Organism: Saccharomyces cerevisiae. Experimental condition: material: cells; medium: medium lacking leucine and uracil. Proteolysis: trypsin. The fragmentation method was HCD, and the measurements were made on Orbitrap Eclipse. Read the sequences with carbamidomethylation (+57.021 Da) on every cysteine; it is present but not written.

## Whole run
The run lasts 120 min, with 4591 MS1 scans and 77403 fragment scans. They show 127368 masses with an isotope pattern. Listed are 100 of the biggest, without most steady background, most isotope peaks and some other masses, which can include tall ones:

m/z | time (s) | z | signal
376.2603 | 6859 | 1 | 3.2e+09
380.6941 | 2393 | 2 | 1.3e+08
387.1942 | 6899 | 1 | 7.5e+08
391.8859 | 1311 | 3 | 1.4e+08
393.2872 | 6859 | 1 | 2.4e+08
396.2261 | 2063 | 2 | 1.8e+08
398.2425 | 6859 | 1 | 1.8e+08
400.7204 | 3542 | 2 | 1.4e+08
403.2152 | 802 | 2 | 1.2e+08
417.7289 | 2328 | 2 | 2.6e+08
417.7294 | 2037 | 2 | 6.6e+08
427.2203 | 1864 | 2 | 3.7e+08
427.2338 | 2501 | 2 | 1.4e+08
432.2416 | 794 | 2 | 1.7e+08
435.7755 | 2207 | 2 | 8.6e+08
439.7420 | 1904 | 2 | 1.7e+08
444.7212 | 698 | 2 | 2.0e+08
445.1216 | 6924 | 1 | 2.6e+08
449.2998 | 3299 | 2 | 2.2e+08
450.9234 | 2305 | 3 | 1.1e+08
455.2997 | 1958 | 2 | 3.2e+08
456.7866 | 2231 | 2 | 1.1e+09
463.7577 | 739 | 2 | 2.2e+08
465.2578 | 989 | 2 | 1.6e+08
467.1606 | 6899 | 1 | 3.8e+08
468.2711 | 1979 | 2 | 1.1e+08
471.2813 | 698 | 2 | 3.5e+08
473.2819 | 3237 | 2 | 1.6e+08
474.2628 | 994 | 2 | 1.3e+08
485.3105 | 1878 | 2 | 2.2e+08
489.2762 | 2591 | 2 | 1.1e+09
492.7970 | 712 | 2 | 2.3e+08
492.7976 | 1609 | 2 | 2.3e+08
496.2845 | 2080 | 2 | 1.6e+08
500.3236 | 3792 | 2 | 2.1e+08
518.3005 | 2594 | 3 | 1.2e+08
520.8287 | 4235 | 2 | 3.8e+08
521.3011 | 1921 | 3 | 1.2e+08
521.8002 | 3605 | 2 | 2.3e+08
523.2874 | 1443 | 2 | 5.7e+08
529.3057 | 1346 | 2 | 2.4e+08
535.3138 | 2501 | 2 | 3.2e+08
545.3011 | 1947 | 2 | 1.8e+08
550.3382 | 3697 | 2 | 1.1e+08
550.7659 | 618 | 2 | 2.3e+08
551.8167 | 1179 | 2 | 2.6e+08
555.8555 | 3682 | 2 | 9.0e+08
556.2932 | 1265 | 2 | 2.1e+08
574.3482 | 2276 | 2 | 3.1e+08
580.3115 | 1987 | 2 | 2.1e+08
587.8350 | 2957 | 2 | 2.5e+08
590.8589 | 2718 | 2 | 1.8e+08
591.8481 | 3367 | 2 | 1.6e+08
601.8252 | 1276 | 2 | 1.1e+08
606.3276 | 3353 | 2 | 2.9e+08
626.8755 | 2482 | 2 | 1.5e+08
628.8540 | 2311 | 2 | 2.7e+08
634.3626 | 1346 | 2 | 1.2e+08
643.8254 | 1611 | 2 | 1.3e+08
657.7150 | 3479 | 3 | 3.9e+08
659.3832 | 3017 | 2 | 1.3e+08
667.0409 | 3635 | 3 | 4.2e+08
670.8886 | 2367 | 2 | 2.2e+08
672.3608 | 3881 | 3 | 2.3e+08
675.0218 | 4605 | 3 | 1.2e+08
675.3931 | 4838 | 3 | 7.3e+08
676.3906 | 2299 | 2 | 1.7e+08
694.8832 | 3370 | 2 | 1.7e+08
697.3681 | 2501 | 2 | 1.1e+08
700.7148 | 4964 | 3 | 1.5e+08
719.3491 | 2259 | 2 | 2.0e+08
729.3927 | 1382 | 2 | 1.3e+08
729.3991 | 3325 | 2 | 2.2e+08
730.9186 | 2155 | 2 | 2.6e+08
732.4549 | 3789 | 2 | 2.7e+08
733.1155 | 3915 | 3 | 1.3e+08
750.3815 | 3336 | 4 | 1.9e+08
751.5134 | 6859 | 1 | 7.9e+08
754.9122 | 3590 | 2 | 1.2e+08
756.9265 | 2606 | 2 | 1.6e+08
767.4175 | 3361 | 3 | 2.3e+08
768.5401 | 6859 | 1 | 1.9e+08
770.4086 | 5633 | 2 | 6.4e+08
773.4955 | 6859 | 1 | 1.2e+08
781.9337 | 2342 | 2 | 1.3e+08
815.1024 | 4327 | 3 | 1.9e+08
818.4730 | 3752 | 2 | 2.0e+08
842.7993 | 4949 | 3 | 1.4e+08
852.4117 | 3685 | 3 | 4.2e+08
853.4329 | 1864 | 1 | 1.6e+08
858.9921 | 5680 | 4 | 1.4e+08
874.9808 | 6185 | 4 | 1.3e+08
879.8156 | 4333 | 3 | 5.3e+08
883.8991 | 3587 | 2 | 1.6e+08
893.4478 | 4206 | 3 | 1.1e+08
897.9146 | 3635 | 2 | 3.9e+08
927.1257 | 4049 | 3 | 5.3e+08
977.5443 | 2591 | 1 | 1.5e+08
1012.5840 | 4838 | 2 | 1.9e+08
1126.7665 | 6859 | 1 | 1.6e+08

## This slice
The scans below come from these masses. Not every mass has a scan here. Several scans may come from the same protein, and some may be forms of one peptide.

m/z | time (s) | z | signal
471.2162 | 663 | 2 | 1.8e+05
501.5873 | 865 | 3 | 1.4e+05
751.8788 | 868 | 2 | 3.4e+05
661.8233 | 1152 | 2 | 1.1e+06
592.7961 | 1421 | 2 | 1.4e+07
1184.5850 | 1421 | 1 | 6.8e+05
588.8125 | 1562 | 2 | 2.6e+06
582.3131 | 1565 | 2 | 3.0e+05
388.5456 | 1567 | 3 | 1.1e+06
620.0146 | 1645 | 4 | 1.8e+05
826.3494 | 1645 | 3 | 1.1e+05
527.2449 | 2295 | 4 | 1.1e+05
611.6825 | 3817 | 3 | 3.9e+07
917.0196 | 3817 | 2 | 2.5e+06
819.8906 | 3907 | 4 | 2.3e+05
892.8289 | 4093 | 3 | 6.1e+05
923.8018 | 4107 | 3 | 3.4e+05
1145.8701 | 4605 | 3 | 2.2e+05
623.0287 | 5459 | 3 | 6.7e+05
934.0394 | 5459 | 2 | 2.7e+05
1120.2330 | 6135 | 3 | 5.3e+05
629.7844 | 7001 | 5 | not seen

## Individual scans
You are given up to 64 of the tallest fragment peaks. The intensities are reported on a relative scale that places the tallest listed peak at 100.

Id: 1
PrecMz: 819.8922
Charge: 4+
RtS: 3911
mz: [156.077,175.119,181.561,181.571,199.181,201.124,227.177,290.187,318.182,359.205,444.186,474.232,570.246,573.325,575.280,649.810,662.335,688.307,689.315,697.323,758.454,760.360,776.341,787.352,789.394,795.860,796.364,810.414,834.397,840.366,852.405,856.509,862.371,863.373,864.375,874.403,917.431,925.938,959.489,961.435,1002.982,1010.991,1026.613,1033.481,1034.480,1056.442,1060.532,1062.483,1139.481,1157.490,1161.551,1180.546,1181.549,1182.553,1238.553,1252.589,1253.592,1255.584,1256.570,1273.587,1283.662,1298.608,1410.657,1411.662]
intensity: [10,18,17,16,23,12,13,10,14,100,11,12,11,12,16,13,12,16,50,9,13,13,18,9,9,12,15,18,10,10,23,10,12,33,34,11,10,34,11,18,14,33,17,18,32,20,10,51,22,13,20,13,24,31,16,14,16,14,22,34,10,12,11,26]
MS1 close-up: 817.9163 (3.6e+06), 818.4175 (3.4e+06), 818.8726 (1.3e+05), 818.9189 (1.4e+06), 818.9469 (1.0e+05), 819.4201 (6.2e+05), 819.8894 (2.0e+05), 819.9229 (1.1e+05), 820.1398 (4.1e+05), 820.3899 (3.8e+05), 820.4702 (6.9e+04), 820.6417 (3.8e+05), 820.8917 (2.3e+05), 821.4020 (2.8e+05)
Assignment: EVLHCNSTDTVK(ac)FLYEHVTSNANTDPSR
Confidence: 0.99
Peak labels:
y1 175.119
a2 201.124
int K(ac)F-CO 290.187
int K(ac)F 318.182
y3 359.205
y4 474.232
b10-H2O²⁺ 570.246
y5 575.280
y12²⁺ 649.810
y7 760.360
y14-NH3²⁺ 787.352
y14²⁺ 795.860
y14²⁺ 13C 796.364
b7 840.366
y15²⁺ 852.405
y8 874.403
y16-NH3²⁺ 917.431
y16²⁺ 925.938
y9 961.435
y17²⁺ 1010.991
b9 1056.442
y18²⁺ 1060.532
y10 1062.483
b10-H2O 1139.481
b10 1157.490
y11 1161.551
b11-H2O 1238.553
y22-H2O²⁺ 1253.592
b11 1256.570
y12 1298.608

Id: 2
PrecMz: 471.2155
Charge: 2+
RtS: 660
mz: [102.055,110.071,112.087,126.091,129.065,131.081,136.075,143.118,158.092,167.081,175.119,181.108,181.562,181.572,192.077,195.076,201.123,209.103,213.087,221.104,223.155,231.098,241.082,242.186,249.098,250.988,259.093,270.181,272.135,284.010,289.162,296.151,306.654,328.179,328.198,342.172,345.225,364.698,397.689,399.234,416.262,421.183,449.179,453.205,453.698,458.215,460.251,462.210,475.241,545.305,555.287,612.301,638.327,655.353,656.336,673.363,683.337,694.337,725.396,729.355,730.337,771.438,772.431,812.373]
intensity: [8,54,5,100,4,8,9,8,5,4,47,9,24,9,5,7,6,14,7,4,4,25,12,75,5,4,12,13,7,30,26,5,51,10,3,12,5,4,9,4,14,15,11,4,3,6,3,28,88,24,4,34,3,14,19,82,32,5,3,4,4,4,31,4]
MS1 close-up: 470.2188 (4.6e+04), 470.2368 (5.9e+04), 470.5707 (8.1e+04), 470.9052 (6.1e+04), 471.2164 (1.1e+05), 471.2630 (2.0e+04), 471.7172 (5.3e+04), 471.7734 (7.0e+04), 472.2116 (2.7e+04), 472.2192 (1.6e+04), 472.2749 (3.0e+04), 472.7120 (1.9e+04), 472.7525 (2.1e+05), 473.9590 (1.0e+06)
Assignment: EEAHWNR
Confidence: 0.99
Peak labels:
a1 102.055
immonium H 110.071
immonium R-NH3 112.087
y1-NH3 158.092
y1 175.119
int AH-CO 181.108
int AH 209.103
a2 231.098
b2-H2O 241.082
b2 259.093
y2-NH3 272.135
y2 289.162
y4²⁺ 306.654
y5²⁺ 342.172
y6-H2O²⁺ 397.689
b4-H2O 449.179
y3-NH3 458.215
parent-H2O²⁺ 462.210
y3 475.241
y4 612.301
y5 683.337
y6 812.373

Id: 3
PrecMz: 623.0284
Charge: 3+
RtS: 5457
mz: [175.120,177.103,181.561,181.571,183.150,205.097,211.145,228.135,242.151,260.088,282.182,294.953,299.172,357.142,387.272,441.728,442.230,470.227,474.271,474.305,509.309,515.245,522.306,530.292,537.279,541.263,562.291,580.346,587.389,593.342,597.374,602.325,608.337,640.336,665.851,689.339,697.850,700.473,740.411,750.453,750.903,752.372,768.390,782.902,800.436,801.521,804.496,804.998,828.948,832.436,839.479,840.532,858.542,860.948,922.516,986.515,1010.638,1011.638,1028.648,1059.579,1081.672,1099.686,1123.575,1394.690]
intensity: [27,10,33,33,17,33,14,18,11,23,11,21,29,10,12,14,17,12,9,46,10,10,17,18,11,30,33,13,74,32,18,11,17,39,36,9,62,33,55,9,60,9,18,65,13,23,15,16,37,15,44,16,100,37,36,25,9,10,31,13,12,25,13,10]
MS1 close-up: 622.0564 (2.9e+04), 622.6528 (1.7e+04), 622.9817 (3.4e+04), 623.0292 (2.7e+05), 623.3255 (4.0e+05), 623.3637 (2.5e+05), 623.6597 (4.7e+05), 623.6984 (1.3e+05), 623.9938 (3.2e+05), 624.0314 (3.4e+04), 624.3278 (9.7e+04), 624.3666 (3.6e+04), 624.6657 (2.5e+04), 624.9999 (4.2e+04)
Assignment: SGDPLAGK(ac)AK(ac)GTILSLVR
Confidence: 0.90
Peak labels:
y1 175.120
int LAG 242.151
b3 260.088
int PLA 282.182
int AGK(ac) 299.172
b4 357.142
y3 387.272
a5 442.230
b5 470.227
y4 474.305
int PLAGK(ac) 509.309
b6 541.263
int PLAGK(ac)A 580.346
y5 587.389
y6 700.473
b8 768.390
y7 801.521
y15²⁺ 804.496
y15²⁺ 13C 804.998
y8-H2O 840.532
y8 858.542
y9-H2O 1010.638
y9-H2O 13C 1011.638
y9 1028.648
y10-H2O 1081.672
y10 1099.686

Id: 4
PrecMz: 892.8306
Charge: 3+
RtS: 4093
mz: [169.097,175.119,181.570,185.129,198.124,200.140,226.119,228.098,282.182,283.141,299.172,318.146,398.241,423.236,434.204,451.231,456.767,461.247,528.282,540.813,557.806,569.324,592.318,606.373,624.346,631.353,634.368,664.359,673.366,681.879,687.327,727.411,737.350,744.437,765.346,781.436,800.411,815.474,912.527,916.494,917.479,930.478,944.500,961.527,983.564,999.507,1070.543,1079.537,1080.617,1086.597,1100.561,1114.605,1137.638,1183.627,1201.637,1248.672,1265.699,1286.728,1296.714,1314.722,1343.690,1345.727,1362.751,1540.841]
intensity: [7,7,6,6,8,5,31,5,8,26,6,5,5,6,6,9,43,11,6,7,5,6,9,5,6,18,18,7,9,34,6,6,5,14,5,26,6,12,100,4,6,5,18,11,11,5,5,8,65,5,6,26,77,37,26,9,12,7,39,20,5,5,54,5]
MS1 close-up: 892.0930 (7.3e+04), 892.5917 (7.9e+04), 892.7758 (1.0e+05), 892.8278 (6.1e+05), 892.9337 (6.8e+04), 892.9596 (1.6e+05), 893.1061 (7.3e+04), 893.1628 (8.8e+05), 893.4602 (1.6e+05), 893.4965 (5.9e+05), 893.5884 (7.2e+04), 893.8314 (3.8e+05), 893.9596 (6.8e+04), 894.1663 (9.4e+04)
Assignment: IANVVHFYK(ac)SLPQGPAPAIK(ac)ANTR
Confidence: 0.90
Peak labels:
int PA 169.097
y1 175.119
b2 185.129
int PQ-CO 198.124
int PQ 226.119
int PAI 282.182
int PQG 283.141
b3 299.172
b4 398.241
int PQGPA 451.231
y8²⁺ 456.767
y4 461.247
y10²⁺ 540.813
b9²⁺ 557.806
y11²⁺ 569.324
b10-H2O²⁺ 592.318
a6 606.373
y12-H2O²⁺ 624.346
y5 631.353
b6 634.368
y13-NH3²⁺ 673.366
y13²⁺ 681.879
y6-NH3 727.411
y6 744.437
b7 781.436
y7 815.474
y8 912.527
b8 944.500
y9 983.564
y10 1080.617
b9 1114.605
y11 1137.638
b10-H2O 1183.627
b10 1201.637
y12-NH3 1248.672
y12 1265.699
a11 1286.728
b11-H2O 1296.714
b11 1314.722
y13-NH3 1345.727
y13 1362.751

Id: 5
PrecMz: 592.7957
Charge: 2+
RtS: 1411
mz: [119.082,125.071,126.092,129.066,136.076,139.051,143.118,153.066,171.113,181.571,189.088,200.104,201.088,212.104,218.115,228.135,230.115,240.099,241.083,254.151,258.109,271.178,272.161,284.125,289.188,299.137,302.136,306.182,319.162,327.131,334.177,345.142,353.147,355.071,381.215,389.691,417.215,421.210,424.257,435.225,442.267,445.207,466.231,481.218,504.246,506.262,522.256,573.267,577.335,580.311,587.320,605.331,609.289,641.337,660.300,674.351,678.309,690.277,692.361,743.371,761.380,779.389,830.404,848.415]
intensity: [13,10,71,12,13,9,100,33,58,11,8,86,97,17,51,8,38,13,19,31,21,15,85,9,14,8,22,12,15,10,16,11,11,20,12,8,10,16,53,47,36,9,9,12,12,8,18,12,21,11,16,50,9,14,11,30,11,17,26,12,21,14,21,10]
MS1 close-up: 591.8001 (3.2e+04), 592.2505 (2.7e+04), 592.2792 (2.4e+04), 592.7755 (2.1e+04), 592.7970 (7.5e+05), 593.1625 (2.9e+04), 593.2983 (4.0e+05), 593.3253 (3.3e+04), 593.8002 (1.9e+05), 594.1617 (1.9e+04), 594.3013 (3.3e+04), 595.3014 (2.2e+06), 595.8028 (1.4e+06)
Assignment: AVTK(ac)YSSSTQA
Confidence: 0.99
Peak labels:
immonium K(ac)-NH3 126.092
immonium Y 136.076
a2 143.118
b2 171.113
int ST 189.088
y2-H2O 200.104
y2-NH3 201.088
int TQ-H2O 212.104
y2 218.115
int TQ 230.115
b3-H2O 254.151
b3 272.161
y3-NH3 302.136
int K(ac)Y-CO 306.182
y3 319.162
int K(ac)Y 334.177
int TK(ac)Y-H2O 417.215
int K(ac)YS 421.210
b4-H2O 424.257
int TK(ac)Y 435.225
b4 442.267
int TK(ac)YS 522.256
a5 577.335
b5-H2O 587.320
b5 605.331
b6-H2O 674.351
b6 692.361
b7-H2O 761.380
b7 779.389
b8-H2O 848.415

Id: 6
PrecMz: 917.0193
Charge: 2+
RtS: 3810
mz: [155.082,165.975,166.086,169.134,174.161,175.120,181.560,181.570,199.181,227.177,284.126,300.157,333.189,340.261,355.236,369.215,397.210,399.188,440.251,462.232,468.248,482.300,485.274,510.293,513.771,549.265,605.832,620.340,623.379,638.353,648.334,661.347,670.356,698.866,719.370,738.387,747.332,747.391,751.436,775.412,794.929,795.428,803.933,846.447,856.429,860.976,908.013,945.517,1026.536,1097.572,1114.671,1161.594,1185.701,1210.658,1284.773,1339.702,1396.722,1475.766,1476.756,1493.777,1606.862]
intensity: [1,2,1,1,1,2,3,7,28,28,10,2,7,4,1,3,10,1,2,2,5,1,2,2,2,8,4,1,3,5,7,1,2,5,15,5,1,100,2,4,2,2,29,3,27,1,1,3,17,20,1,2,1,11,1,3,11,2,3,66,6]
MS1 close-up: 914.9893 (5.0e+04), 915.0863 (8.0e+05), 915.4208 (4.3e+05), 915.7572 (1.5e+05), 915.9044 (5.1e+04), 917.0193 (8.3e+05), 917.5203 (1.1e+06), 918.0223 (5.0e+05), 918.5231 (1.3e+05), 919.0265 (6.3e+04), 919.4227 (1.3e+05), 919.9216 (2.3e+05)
Assignment: LILPGELAK(ac)HAVSEGTR
Confidence: 0.99
Peak labels:
int PG 155.082
y1 175.120
a2 199.181
b2 227.177
int PGE 284.126
int GEL 300.157
y3 333.189
b3 340.261
int LAK(ac) 355.236
int LPGE 397.210
y4 462.232
int PGELA 468.248
y9²⁺ 513.771
y5 549.265
y11²⁺ 605.832
b6 623.379
int PGELAK(ac) 638.353
y6 648.334
y12-H2O²⁺ 661.347
y12²⁺ 670.356
y13²⁺ 698.866
y7 719.370
y14-H2O²⁺ 738.387
y14²⁺ 747.391
y15-H2O²⁺ 794.929
y15-NH3²⁺ 795.428
y15²⁺ 803.933
y8 856.429
parent-H2O²⁺ 908.013
y9 1026.536
y10 1097.572
b10 1114.671
b11 1185.701
y11 1210.658
b12 1284.773
y12 1339.702
y13 1396.722
y14-H2O 1475.766
y14-NH3 1476.756
y14 1493.777
y15 1606.862

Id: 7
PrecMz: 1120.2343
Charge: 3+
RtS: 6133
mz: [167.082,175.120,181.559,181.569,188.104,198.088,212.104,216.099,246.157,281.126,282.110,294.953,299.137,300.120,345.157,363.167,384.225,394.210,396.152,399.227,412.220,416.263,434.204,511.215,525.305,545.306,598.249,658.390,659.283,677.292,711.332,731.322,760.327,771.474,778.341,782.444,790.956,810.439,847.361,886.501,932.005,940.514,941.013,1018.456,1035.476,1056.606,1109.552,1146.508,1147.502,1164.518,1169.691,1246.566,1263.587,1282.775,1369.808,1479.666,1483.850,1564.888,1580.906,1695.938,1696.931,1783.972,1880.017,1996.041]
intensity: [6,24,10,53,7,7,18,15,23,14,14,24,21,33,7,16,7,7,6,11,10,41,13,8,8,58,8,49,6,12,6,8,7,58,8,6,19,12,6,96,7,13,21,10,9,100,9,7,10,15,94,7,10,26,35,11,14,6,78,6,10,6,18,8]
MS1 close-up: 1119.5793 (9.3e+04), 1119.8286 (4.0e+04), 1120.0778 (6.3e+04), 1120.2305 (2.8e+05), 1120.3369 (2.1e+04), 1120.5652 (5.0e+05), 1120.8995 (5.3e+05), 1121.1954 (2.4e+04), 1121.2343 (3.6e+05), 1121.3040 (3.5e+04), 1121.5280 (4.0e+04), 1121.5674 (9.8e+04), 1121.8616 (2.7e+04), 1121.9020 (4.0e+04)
Assignment: NTFAGGETSGLEVTDPSDPNSLLK(ac)DLLEK(ac)AR
Confidence: 0.90
Peak labels:
y1 175.120
a2 188.104
b2-H2O 198.088
int PN 212.104
b2 216.099
y2 246.157
int PNS-H2O 281.126
int DPS-H2O 282.110
int PNS 299.137
int DPS 300.120
b3-H2O 345.157
b3 363.167
int LK(ac)D 399.227
int PNSL 412.220
y3 416.263
b4 434.204
int PSDPN 511.215
int PNSLL 525.305
y4 545.306
int PSDPNS 598.249
y5 658.390
b7-H2O 659.283
b7 677.292
b8-H2O 760.327
y6 771.474
b8 778.341
y13-NH3²⁺ 782.444
y13²⁺ 790.956
b9-H2O 847.361
y7 886.501
y16-NH3²⁺ 932.005
y16²⁺ 940.514
y16²⁺ 13C 941.013
b11-NH3 1018.456
b11 1035.476
y8 1056.606
b12-H2O 1146.508
b12-NH3 1147.502
b12 1164.518
y9 1169.691
b13-NH3 1246.566
b13 1263.587
y10 1282.775
y11 1369.808
b15 1479.666
y12 1483.850
y13 1580.906
y14 1695.938
y14 13C 1696.931
y16 1880.017

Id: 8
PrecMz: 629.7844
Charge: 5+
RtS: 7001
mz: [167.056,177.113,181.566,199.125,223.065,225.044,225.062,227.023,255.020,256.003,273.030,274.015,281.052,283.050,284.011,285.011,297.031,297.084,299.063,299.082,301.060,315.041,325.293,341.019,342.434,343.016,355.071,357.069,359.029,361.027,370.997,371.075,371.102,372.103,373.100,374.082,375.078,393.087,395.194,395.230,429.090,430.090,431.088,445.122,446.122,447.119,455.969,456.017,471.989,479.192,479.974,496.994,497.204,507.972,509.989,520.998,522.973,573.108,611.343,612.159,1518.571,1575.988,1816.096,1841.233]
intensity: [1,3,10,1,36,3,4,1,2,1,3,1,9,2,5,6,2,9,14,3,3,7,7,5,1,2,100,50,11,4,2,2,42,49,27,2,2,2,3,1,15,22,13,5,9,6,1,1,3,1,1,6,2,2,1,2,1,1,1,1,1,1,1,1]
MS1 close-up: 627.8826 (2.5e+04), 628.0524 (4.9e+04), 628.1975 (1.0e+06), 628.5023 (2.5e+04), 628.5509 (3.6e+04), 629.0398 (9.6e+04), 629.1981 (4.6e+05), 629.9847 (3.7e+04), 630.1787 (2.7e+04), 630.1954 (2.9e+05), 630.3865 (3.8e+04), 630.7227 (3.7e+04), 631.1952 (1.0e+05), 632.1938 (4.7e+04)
Assignment: not identified

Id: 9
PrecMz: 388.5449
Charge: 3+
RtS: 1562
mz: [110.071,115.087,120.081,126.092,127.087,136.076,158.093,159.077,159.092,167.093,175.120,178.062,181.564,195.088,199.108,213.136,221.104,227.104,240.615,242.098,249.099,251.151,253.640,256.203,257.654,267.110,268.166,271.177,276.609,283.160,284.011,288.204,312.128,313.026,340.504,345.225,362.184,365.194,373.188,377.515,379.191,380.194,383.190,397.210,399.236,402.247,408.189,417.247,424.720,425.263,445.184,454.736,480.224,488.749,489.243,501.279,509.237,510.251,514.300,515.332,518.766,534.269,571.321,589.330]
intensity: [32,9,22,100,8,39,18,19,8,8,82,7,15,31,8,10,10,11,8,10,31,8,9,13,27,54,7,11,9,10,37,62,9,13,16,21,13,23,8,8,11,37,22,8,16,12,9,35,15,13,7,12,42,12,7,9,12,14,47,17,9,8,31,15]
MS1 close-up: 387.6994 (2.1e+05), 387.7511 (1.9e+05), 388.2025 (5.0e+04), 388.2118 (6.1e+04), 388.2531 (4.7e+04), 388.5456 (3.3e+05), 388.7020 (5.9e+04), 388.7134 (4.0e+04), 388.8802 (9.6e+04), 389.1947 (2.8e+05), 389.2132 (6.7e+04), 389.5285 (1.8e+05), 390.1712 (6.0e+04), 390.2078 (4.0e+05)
Assignment: GHK(ac)DIGPEIR
Confidence: 0.99
Peak labels:
immonium H 110.071
immonium K(ac)-NH3 126.092
y1-NH3 158.093
a2 167.093
y1 175.120
b2 195.088
b4²⁺ 240.615
y4²⁺ 257.654
int IGP 268.166
y2-NH3 271.177
y2 288.204
b3 365.194
int DIGP 383.190
int IGPE 397.210
y3-H2O 399.236
y3 417.247
b4 480.224
y4 514.300
y5 571.321

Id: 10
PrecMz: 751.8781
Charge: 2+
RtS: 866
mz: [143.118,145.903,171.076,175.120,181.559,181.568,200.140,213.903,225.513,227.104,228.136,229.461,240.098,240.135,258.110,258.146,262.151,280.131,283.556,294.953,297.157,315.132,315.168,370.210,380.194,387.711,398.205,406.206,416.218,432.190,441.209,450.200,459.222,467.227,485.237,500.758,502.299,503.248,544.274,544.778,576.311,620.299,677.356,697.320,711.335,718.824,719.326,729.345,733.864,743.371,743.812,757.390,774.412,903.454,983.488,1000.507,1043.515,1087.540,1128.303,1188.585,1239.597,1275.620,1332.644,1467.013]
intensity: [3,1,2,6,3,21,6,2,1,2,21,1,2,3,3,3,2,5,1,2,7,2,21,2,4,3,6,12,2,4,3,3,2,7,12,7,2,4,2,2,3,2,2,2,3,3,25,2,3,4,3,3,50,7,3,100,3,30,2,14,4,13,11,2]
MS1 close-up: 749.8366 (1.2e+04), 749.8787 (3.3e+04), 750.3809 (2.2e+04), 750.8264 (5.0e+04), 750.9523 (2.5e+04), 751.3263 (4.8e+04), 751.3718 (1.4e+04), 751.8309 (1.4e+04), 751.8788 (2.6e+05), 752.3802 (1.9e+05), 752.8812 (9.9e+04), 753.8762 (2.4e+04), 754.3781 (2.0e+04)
Assignment: K(ac)GSTSPEPTK(ac)GSSR
Confidence: 0.90
Peak labels:
a1 143.118
y1 175.120
a2 200.140
int PE 227.104
b2 228.136
y2 262.151
b3-H2O 297.157
b3 315.168
y7²⁺ 387.711
b4-H2O 398.205
y4 406.206
b4 416.218
b5-H2O 485.237
y9²⁺ 500.758
b5 503.248
y10²⁺ 544.274
y10²⁺ 13C 544.778
y5 576.311
y6 677.356
b7-H2O 711.335
b7 729.345
parent-NH3²⁺ 743.371
y7-NH3 757.390
y7 774.412
y8 903.454
y9-NH3 983.488
y9 1000.507
y10 1087.540
y11 1188.585
y12 1275.620
y13 1332.644

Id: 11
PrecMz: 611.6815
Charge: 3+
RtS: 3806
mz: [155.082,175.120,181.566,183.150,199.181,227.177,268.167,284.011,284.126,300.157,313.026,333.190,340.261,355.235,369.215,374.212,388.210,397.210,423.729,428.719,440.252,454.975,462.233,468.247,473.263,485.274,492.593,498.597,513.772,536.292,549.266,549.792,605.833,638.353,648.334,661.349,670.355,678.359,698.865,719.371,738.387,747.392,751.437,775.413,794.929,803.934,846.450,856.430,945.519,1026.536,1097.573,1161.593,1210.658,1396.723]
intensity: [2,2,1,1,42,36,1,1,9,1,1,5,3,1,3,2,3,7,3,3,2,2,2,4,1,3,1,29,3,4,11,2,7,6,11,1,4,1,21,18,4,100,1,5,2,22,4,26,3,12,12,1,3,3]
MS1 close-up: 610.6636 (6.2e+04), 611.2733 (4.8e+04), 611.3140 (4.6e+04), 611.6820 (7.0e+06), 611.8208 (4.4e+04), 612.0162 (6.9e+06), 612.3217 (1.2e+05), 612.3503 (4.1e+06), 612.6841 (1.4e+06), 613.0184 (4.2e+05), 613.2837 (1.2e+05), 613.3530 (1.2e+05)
The same neutral mass as scan 6, in a different charge state and at about the same time. Recurring here: scan 6's y10, y11, y11²⁺, y12²⁺, y13, y13²⁺, y14²⁺ and y15²⁺.
Assignment: LILPGELAK(ac)HAVSEGTR
Confidence: 0.99
Peak labels:
int PG 155.082
y1 175.120
a2 199.181
b2 227.177
int LPG 268.167
int PGE 284.126
int GEL 300.157
y3 333.190
b3 340.261
int LAK(ac) 355.235
int LPGE 397.210
y8²⁺ 428.719
y4 462.233
int PGELA 468.247
y14³⁺ 498.597
y9²⁺ 513.772
y15³⁺ 536.292
y5 549.266
y11²⁺ 605.833
int PGELAK(ac) 638.353
y6 648.334
y12-H2O²⁺ 661.349
y12²⁺ 670.355
y13²⁺ 698.865
y7 719.371
y14-H2O²⁺ 738.387
y14²⁺ 747.392
y15-H2O²⁺ 794.929
y15²⁺ 803.934
y8 856.430
y9 1026.536
y10 1097.573
y11 1210.658
y13 1396.723

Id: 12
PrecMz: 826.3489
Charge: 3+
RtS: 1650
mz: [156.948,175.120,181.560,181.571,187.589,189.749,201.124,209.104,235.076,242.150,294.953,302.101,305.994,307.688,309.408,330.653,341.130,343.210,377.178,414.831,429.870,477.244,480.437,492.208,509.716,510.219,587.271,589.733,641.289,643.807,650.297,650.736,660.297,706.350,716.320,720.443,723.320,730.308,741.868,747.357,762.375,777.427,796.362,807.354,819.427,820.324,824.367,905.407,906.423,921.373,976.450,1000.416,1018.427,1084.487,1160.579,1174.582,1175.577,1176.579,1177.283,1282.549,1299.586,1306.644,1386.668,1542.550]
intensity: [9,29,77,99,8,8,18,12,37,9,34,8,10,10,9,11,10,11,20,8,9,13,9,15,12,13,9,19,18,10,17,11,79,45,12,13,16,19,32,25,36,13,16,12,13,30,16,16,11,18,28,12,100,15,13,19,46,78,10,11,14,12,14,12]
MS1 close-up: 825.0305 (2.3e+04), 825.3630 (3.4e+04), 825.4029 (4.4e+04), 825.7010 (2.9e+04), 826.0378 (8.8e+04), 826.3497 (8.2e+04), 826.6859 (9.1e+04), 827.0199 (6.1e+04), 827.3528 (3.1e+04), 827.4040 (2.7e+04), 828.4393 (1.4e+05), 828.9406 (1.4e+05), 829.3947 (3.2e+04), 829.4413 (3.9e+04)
Assignment: DIGYHHTPYTNCPTCPADSDR
Confidence: 0.99
Peak labels:
y1 175.120
a2 201.124
y6²⁺ 330.653
y3 377.178
y4 492.208
y9²⁺ 509.716
y9²⁺ 13C 510.219
y10²⁺ 589.733
b11-H2O²⁺ 641.289
b11²⁺ 650.297
y6 660.297
b6 723.320
b12²⁺ 730.308
y7 820.324
b7 824.367
y8 921.373
y9-H2O 1000.416
y9 1018.427
b9 1084.487
b11-NH3 1282.549
b11 1299.586

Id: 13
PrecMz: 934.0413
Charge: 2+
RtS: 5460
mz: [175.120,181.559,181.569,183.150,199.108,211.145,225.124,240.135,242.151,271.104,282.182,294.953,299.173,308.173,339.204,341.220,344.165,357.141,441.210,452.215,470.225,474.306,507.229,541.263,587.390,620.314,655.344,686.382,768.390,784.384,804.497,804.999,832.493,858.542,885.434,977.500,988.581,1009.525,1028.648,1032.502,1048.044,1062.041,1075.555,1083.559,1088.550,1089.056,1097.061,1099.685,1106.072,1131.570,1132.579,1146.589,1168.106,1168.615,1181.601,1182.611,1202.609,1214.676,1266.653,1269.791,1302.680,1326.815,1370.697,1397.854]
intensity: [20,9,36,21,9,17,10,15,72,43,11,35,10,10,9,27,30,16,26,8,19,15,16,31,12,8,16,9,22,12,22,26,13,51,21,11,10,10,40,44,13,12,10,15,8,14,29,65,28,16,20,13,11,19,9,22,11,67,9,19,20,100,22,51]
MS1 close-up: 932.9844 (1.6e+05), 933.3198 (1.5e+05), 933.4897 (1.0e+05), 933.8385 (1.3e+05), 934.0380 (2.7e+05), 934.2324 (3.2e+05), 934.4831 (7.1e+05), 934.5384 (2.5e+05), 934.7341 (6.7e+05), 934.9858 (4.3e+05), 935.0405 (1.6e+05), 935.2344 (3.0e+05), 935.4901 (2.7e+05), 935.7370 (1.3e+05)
Same neutral mass as scan 3, at another charge and at about the same time. Recurring here: scan 3's b8, y1, y4, y5, y8, y9, y10 and y15²⁺.
Assignment: SGDPLAGK(ac)AK(ac)GTILSLVR
Confidence: 0.90
Peak labels:
y1 175.120
int LAG 242.151
int PLA 282.182
int AGK(ac) 299.173
int PLAG 339.204
b4 357.141
b5-H2O 452.215
b5 470.225
y4 474.306
b6 541.263
y5 587.390
b8 768.390
y15²⁺ 804.497
y15²⁺ 13C 804.999
y8 858.542
b10 1009.525
y9 1028.648
y10 1099.685
y11 1269.791
y12 1326.815
y13 1397.854

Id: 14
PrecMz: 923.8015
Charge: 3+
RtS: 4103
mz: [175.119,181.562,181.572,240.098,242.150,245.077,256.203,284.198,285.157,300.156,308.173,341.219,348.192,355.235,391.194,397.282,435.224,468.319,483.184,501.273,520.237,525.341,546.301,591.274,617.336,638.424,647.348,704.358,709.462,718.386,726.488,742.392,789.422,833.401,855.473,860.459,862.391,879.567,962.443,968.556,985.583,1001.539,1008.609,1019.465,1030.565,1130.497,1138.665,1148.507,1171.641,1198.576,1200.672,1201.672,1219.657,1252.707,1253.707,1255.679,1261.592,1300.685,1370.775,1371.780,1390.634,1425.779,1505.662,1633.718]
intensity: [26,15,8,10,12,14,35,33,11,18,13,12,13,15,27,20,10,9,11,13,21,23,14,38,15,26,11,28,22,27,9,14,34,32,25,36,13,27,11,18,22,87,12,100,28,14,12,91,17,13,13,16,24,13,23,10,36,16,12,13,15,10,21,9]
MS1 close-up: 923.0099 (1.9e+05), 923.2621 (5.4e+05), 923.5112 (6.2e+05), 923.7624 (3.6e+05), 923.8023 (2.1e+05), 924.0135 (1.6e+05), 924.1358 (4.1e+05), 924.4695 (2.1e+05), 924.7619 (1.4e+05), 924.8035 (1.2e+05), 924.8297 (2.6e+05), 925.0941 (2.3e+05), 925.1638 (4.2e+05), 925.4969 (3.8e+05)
Assignment: K(ac)ILQLAK(ac)EQQDEIEGEELAESER
Confidence: 0.90
Peak labels:
y1 175.119
int LQ 242.150
int DE 245.077
a2 256.203
b2 284.198
int K(ac)E 300.156
b6²⁺ 355.235
y3 391.194
b3 397.282
int ILQL 468.319
y4 520.237
b4 525.341
y5 591.274
b5 638.424
y6 704.358
b6 709.462
y7 833.401
b7 879.567
y8 962.443
b8 1008.609
y9 1019.465
y10-H2O 1130.497
y10 1148.507
y11 1261.592
y12 1390.634
y13 1505.662
y14 1633.718

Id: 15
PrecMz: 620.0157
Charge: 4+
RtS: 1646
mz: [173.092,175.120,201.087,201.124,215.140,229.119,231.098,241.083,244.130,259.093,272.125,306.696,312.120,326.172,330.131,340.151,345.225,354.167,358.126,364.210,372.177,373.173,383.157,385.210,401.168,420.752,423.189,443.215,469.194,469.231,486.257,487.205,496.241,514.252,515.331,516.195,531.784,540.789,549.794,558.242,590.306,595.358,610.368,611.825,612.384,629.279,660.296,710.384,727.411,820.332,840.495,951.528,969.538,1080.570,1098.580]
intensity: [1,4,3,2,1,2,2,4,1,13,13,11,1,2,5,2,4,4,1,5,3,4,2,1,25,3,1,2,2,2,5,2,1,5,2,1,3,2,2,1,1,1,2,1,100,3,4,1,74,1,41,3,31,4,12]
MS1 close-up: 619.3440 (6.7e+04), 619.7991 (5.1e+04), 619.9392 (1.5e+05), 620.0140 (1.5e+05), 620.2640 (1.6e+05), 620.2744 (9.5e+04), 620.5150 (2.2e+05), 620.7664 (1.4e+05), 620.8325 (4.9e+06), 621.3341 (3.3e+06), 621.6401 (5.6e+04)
Same neutral mass as scan 12, in a different charge state and at about the same time. Recurring here: scan 12's y1, y6 and y7.
Assignment: DIGYHHTPYTNCPTCPADSDR
Confidence: 0.90
Peak labels:
y1 175.120
a2 201.124
b2 229.119
b12³⁺ 487.205
y6 660.296
y7 820.332

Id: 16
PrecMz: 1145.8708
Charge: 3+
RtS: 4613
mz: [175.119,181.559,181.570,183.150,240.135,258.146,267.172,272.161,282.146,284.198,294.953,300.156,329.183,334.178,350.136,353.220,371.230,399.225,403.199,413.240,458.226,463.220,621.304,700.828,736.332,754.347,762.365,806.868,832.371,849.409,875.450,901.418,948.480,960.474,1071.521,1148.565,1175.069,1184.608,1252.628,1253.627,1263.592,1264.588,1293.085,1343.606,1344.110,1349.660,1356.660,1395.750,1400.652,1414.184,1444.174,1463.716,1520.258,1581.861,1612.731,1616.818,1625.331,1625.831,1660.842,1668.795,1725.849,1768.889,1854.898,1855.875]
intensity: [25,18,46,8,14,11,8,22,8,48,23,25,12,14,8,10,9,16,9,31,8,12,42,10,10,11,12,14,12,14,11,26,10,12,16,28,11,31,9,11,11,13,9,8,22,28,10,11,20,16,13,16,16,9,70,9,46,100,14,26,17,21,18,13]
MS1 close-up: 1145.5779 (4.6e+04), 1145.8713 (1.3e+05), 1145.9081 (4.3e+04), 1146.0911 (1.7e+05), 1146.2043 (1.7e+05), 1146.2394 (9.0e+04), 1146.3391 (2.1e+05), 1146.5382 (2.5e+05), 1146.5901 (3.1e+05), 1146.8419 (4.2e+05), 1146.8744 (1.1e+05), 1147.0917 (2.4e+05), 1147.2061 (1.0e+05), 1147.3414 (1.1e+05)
Assignment: ESYK(ac)SITGK(ac)TESADELPDHDAEVLDSIMDR
Confidence: 0.30
Peak labels:
y1 175.119
int ITG 272.161
int AEV-H2O 282.146
int AEV 300.156
int TGK(ac) 329.183
int K(ac)SI-H2O 353.220
int K(ac)SI 371.230
int AEVL 413.240
int GK(ac)TE 458.226
y5 621.304
y12²⁺ 700.828
y6 736.332
y14²⁺ 806.868
y7 849.409
y8 948.480
y10 1148.565
y11 1263.592
y22²⁺ 1264.588
y23²⁺ 1293.085
y24²⁺ 1343.606
y24²⁺ 13C 1344.110
y12 1400.652
y14 1612.731

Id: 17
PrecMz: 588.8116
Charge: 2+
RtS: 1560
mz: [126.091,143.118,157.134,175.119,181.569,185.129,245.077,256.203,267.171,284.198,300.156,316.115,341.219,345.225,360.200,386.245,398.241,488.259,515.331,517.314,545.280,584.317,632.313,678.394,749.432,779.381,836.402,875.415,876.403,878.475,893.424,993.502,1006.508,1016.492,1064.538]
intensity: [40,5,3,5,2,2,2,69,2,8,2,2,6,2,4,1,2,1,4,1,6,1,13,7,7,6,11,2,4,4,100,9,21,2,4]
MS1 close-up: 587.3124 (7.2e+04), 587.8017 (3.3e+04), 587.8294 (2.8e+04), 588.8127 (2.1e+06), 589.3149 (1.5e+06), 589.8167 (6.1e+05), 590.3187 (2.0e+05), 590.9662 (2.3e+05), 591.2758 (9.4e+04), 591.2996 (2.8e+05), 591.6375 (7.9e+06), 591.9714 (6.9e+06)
Assignment: K(ac)LGGFSGQGQR
Confidence: 0.98
Peak labels:
immonium K(ac)-NH3 126.091
a1 143.118
y1 175.119
a2 256.203
b2-NH3 267.171
b2 284.198
b3 341.219
y3 360.200
b4 398.241
y4 488.259
y5 545.280
y6 632.313
y7 779.381
y8 836.402
y9-H2O 875.415
y9-NH3 876.403
y9 893.424
y10 1006.508

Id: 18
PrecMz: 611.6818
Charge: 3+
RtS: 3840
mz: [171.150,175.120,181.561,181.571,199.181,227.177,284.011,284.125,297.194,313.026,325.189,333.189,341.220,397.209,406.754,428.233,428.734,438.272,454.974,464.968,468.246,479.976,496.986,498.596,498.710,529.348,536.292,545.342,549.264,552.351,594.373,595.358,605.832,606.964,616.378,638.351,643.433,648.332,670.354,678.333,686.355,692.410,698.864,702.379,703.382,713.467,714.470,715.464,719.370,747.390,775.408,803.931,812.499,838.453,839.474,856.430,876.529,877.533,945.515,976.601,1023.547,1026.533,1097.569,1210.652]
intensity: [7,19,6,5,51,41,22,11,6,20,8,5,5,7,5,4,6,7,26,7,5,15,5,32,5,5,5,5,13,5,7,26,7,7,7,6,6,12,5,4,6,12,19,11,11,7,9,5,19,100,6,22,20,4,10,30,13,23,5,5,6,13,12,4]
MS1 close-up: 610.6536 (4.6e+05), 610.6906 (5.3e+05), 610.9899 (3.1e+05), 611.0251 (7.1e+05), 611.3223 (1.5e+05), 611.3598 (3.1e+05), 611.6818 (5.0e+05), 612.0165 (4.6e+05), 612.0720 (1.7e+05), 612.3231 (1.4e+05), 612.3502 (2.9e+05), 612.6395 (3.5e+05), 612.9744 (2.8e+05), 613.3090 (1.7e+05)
The same neutral mass as scan 6, at another charge and at about the same time. Shared peaks include that scan's y9, y10, y11, y11²⁺, y12²⁺, y13²⁺, y14²⁺ and y15²⁺.
Assignment: LILPGELAK(ac)HAVSEGTR
Confidence: 0.99
Peak labels:
y1 175.120
a2 199.181
b2 227.177
int PGE 284.125
y3 333.189
int LPGE 397.209
int PGELA 468.246
y14³⁺ 498.596
y15³⁺ 536.292
y5 549.264
y11²⁺ 605.832
int PGELAK(ac) 638.351
y6 648.332
y12²⁺ 670.354
y13²⁺ 698.864
y7 719.370
y14²⁺ 747.390
y15²⁺ 803.931
y8 856.430
y9 1026.533
y10 1097.569
y11 1210.652

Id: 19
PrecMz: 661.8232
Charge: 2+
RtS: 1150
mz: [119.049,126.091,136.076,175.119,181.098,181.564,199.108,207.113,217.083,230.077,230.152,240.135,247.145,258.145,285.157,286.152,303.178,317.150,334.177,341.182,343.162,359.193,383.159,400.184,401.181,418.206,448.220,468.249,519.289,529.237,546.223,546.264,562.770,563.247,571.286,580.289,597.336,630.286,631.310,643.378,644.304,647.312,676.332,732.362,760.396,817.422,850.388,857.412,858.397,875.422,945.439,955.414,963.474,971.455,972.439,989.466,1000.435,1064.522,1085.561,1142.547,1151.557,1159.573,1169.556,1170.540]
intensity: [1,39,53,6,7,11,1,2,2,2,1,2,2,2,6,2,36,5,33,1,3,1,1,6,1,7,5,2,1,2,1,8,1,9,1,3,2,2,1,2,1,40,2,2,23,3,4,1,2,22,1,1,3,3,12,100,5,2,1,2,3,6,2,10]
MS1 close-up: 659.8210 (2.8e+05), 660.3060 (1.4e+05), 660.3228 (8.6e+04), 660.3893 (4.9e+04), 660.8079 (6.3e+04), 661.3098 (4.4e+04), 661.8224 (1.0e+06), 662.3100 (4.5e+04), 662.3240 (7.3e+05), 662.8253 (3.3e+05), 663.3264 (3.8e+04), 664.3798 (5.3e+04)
Assignment: YK(ac)NDITQDQR
Confidence: 0.99
Peak labels:
immonium K(ac)-NH3 126.091
immonium Y 136.076
y1 175.119
int ND 230.077
int K(ac)N 285.157
y2-NH3 286.152
y2 303.178
b2-NH3 317.150
b2 334.177
int NDI 343.162
int K(ac)ND 400.184
y3-NH3 401.181
y3 418.206
b3 448.220
y4-NH3 529.237
b4-NH3 546.223
y4 546.264
b4 563.247
y9-H2O²⁺ 571.286
y9²⁺ 580.289
y5-NH3 630.286
y5 647.312
b5 676.332
y6 760.396
y7-H2O 857.412
y7-NH3 858.397
y7 875.422
y8-H2O 971.455
y8-NH3 972.439
y8 989.466
y9-NH3 1142.547
y9 1159.573

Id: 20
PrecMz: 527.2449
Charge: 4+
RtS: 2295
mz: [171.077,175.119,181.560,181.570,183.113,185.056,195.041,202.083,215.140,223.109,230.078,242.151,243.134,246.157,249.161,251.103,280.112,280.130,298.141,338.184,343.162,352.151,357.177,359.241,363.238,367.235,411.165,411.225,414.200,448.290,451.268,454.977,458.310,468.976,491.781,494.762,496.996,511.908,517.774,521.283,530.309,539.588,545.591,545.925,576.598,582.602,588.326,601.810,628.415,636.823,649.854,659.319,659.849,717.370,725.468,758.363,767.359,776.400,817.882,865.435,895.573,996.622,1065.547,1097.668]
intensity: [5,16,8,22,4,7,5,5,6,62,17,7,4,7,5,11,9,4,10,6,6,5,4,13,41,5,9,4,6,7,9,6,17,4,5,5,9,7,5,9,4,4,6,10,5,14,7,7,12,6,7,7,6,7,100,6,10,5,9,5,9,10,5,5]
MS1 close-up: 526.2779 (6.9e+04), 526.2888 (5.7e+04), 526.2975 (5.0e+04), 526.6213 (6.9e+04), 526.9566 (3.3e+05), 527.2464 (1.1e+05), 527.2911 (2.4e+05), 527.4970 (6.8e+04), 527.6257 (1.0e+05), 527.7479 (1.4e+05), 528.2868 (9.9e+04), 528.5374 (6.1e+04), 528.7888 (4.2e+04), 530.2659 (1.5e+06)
Assignment: DNIETSEDHSLNYHIYR
Confidence: 0.99
Peak labels:
y1 175.119
a2 202.083
b2 230.078
y2 338.184
b3 343.162
y3 451.268
y12³⁺ 511.908
y13³⁺ 545.591
y13³⁺ 13C 545.925
y4 588.326
y9²⁺ 601.810
y10²⁺ 659.319
y12²⁺ 767.359
y13²⁺ 817.882
y6 865.435
y8 1065.547

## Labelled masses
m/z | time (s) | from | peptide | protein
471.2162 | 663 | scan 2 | EEAHWNR | SHP1
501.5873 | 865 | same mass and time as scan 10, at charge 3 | K(ac)GSTSPEPTK(ac)GSSR | SHP1
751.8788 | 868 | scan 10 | K(ac)GSTSPEPTK(ac)GSSR | SHP1
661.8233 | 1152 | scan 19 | YK(ac)NDITQDQR | ENP1
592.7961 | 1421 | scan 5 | AVTK(ac)YSSSTQA | HTB2 (or a close relative)
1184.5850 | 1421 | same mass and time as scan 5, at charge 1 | AVTK(ac)YSSSTQA | HTB2 (or a close relative)
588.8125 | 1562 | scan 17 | K(ac)LGGFSGQGQR | SHP1
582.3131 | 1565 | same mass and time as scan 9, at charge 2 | GHK(ac)DIGPEIR | ENP1
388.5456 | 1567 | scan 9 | GHK(ac)DIGPEIR | ENP1
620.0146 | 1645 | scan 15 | DIGYHHTPYTNCPTCPADSDR | KTR4
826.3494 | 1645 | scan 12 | DIGYHHTPYTNCPTCPADSDR | KTR4
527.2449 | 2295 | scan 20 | DNIETSEDHSLNYHIYR | ENP1
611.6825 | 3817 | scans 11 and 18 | LILPGELAK(ac)HAVSEGTR | HTB2 (or a close relative)
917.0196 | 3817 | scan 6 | LILPGELAK(ac)HAVSEGTR | HTB2 (or a close relative)
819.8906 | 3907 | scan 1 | EVLHCNSTDTVK(ac)FLYEHVTSNANTDPSR | SHP1
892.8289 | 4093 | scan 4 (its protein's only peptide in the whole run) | IANVVHFYK(ac)SLPQGPAPAIK(ac)ANTR | ATP17 (rests on one peptide)
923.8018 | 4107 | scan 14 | K(ac)ILQLAK(ac)EQQDEIEGEELAESER | ENP1
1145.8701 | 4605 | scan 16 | ESYK(ac)SITGK(ac)TESADELPDHDAEVLDSIMDR (only a guess) | KTR4, if the peptide is right
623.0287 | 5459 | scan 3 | SGDPLAGK(ac)AK(ac)GTILSLVR | KTR4
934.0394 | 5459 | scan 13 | SGDPLAGK(ac)AK(ac)GTILSLVR | KTR4
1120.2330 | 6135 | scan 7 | NTFAGGETSGLEVTDPSDPNSLLK(ac)DLLEK(ac)AR | SHP1
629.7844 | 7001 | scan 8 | unknown | -

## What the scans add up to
- Scans 1, 2, 7, 10 and 17: 5 peptides of UBX domain-containing protein 1 (SHP1, P34223). These scans cover residues 53-59, 104-117, 147-177, 302-312 and 361-388 of its 423 residues.
- Scans 3, 12, 13 and 15: 2 peptides of Probable mannosyltransferase KTR4 (KTR4, P38131). These scans cover residues 125-142 and 406-426 of its 464 residues. Scan 16 may belong here too.
- Scans 5, 6, 11 and 18: 2 peptides of Histone H2B.2 (HTB2, P02294). These scans cover residues 104-131 of its 131 residues. Each could also come from a close relative.
- Scans 9, 14, 19 and 20: 4 peptides of Essential nuclear protein 1 (ENP1, P38333). These scans cover residues 61-83, 289-305, 428-437 and 448-457 of its 483 residues.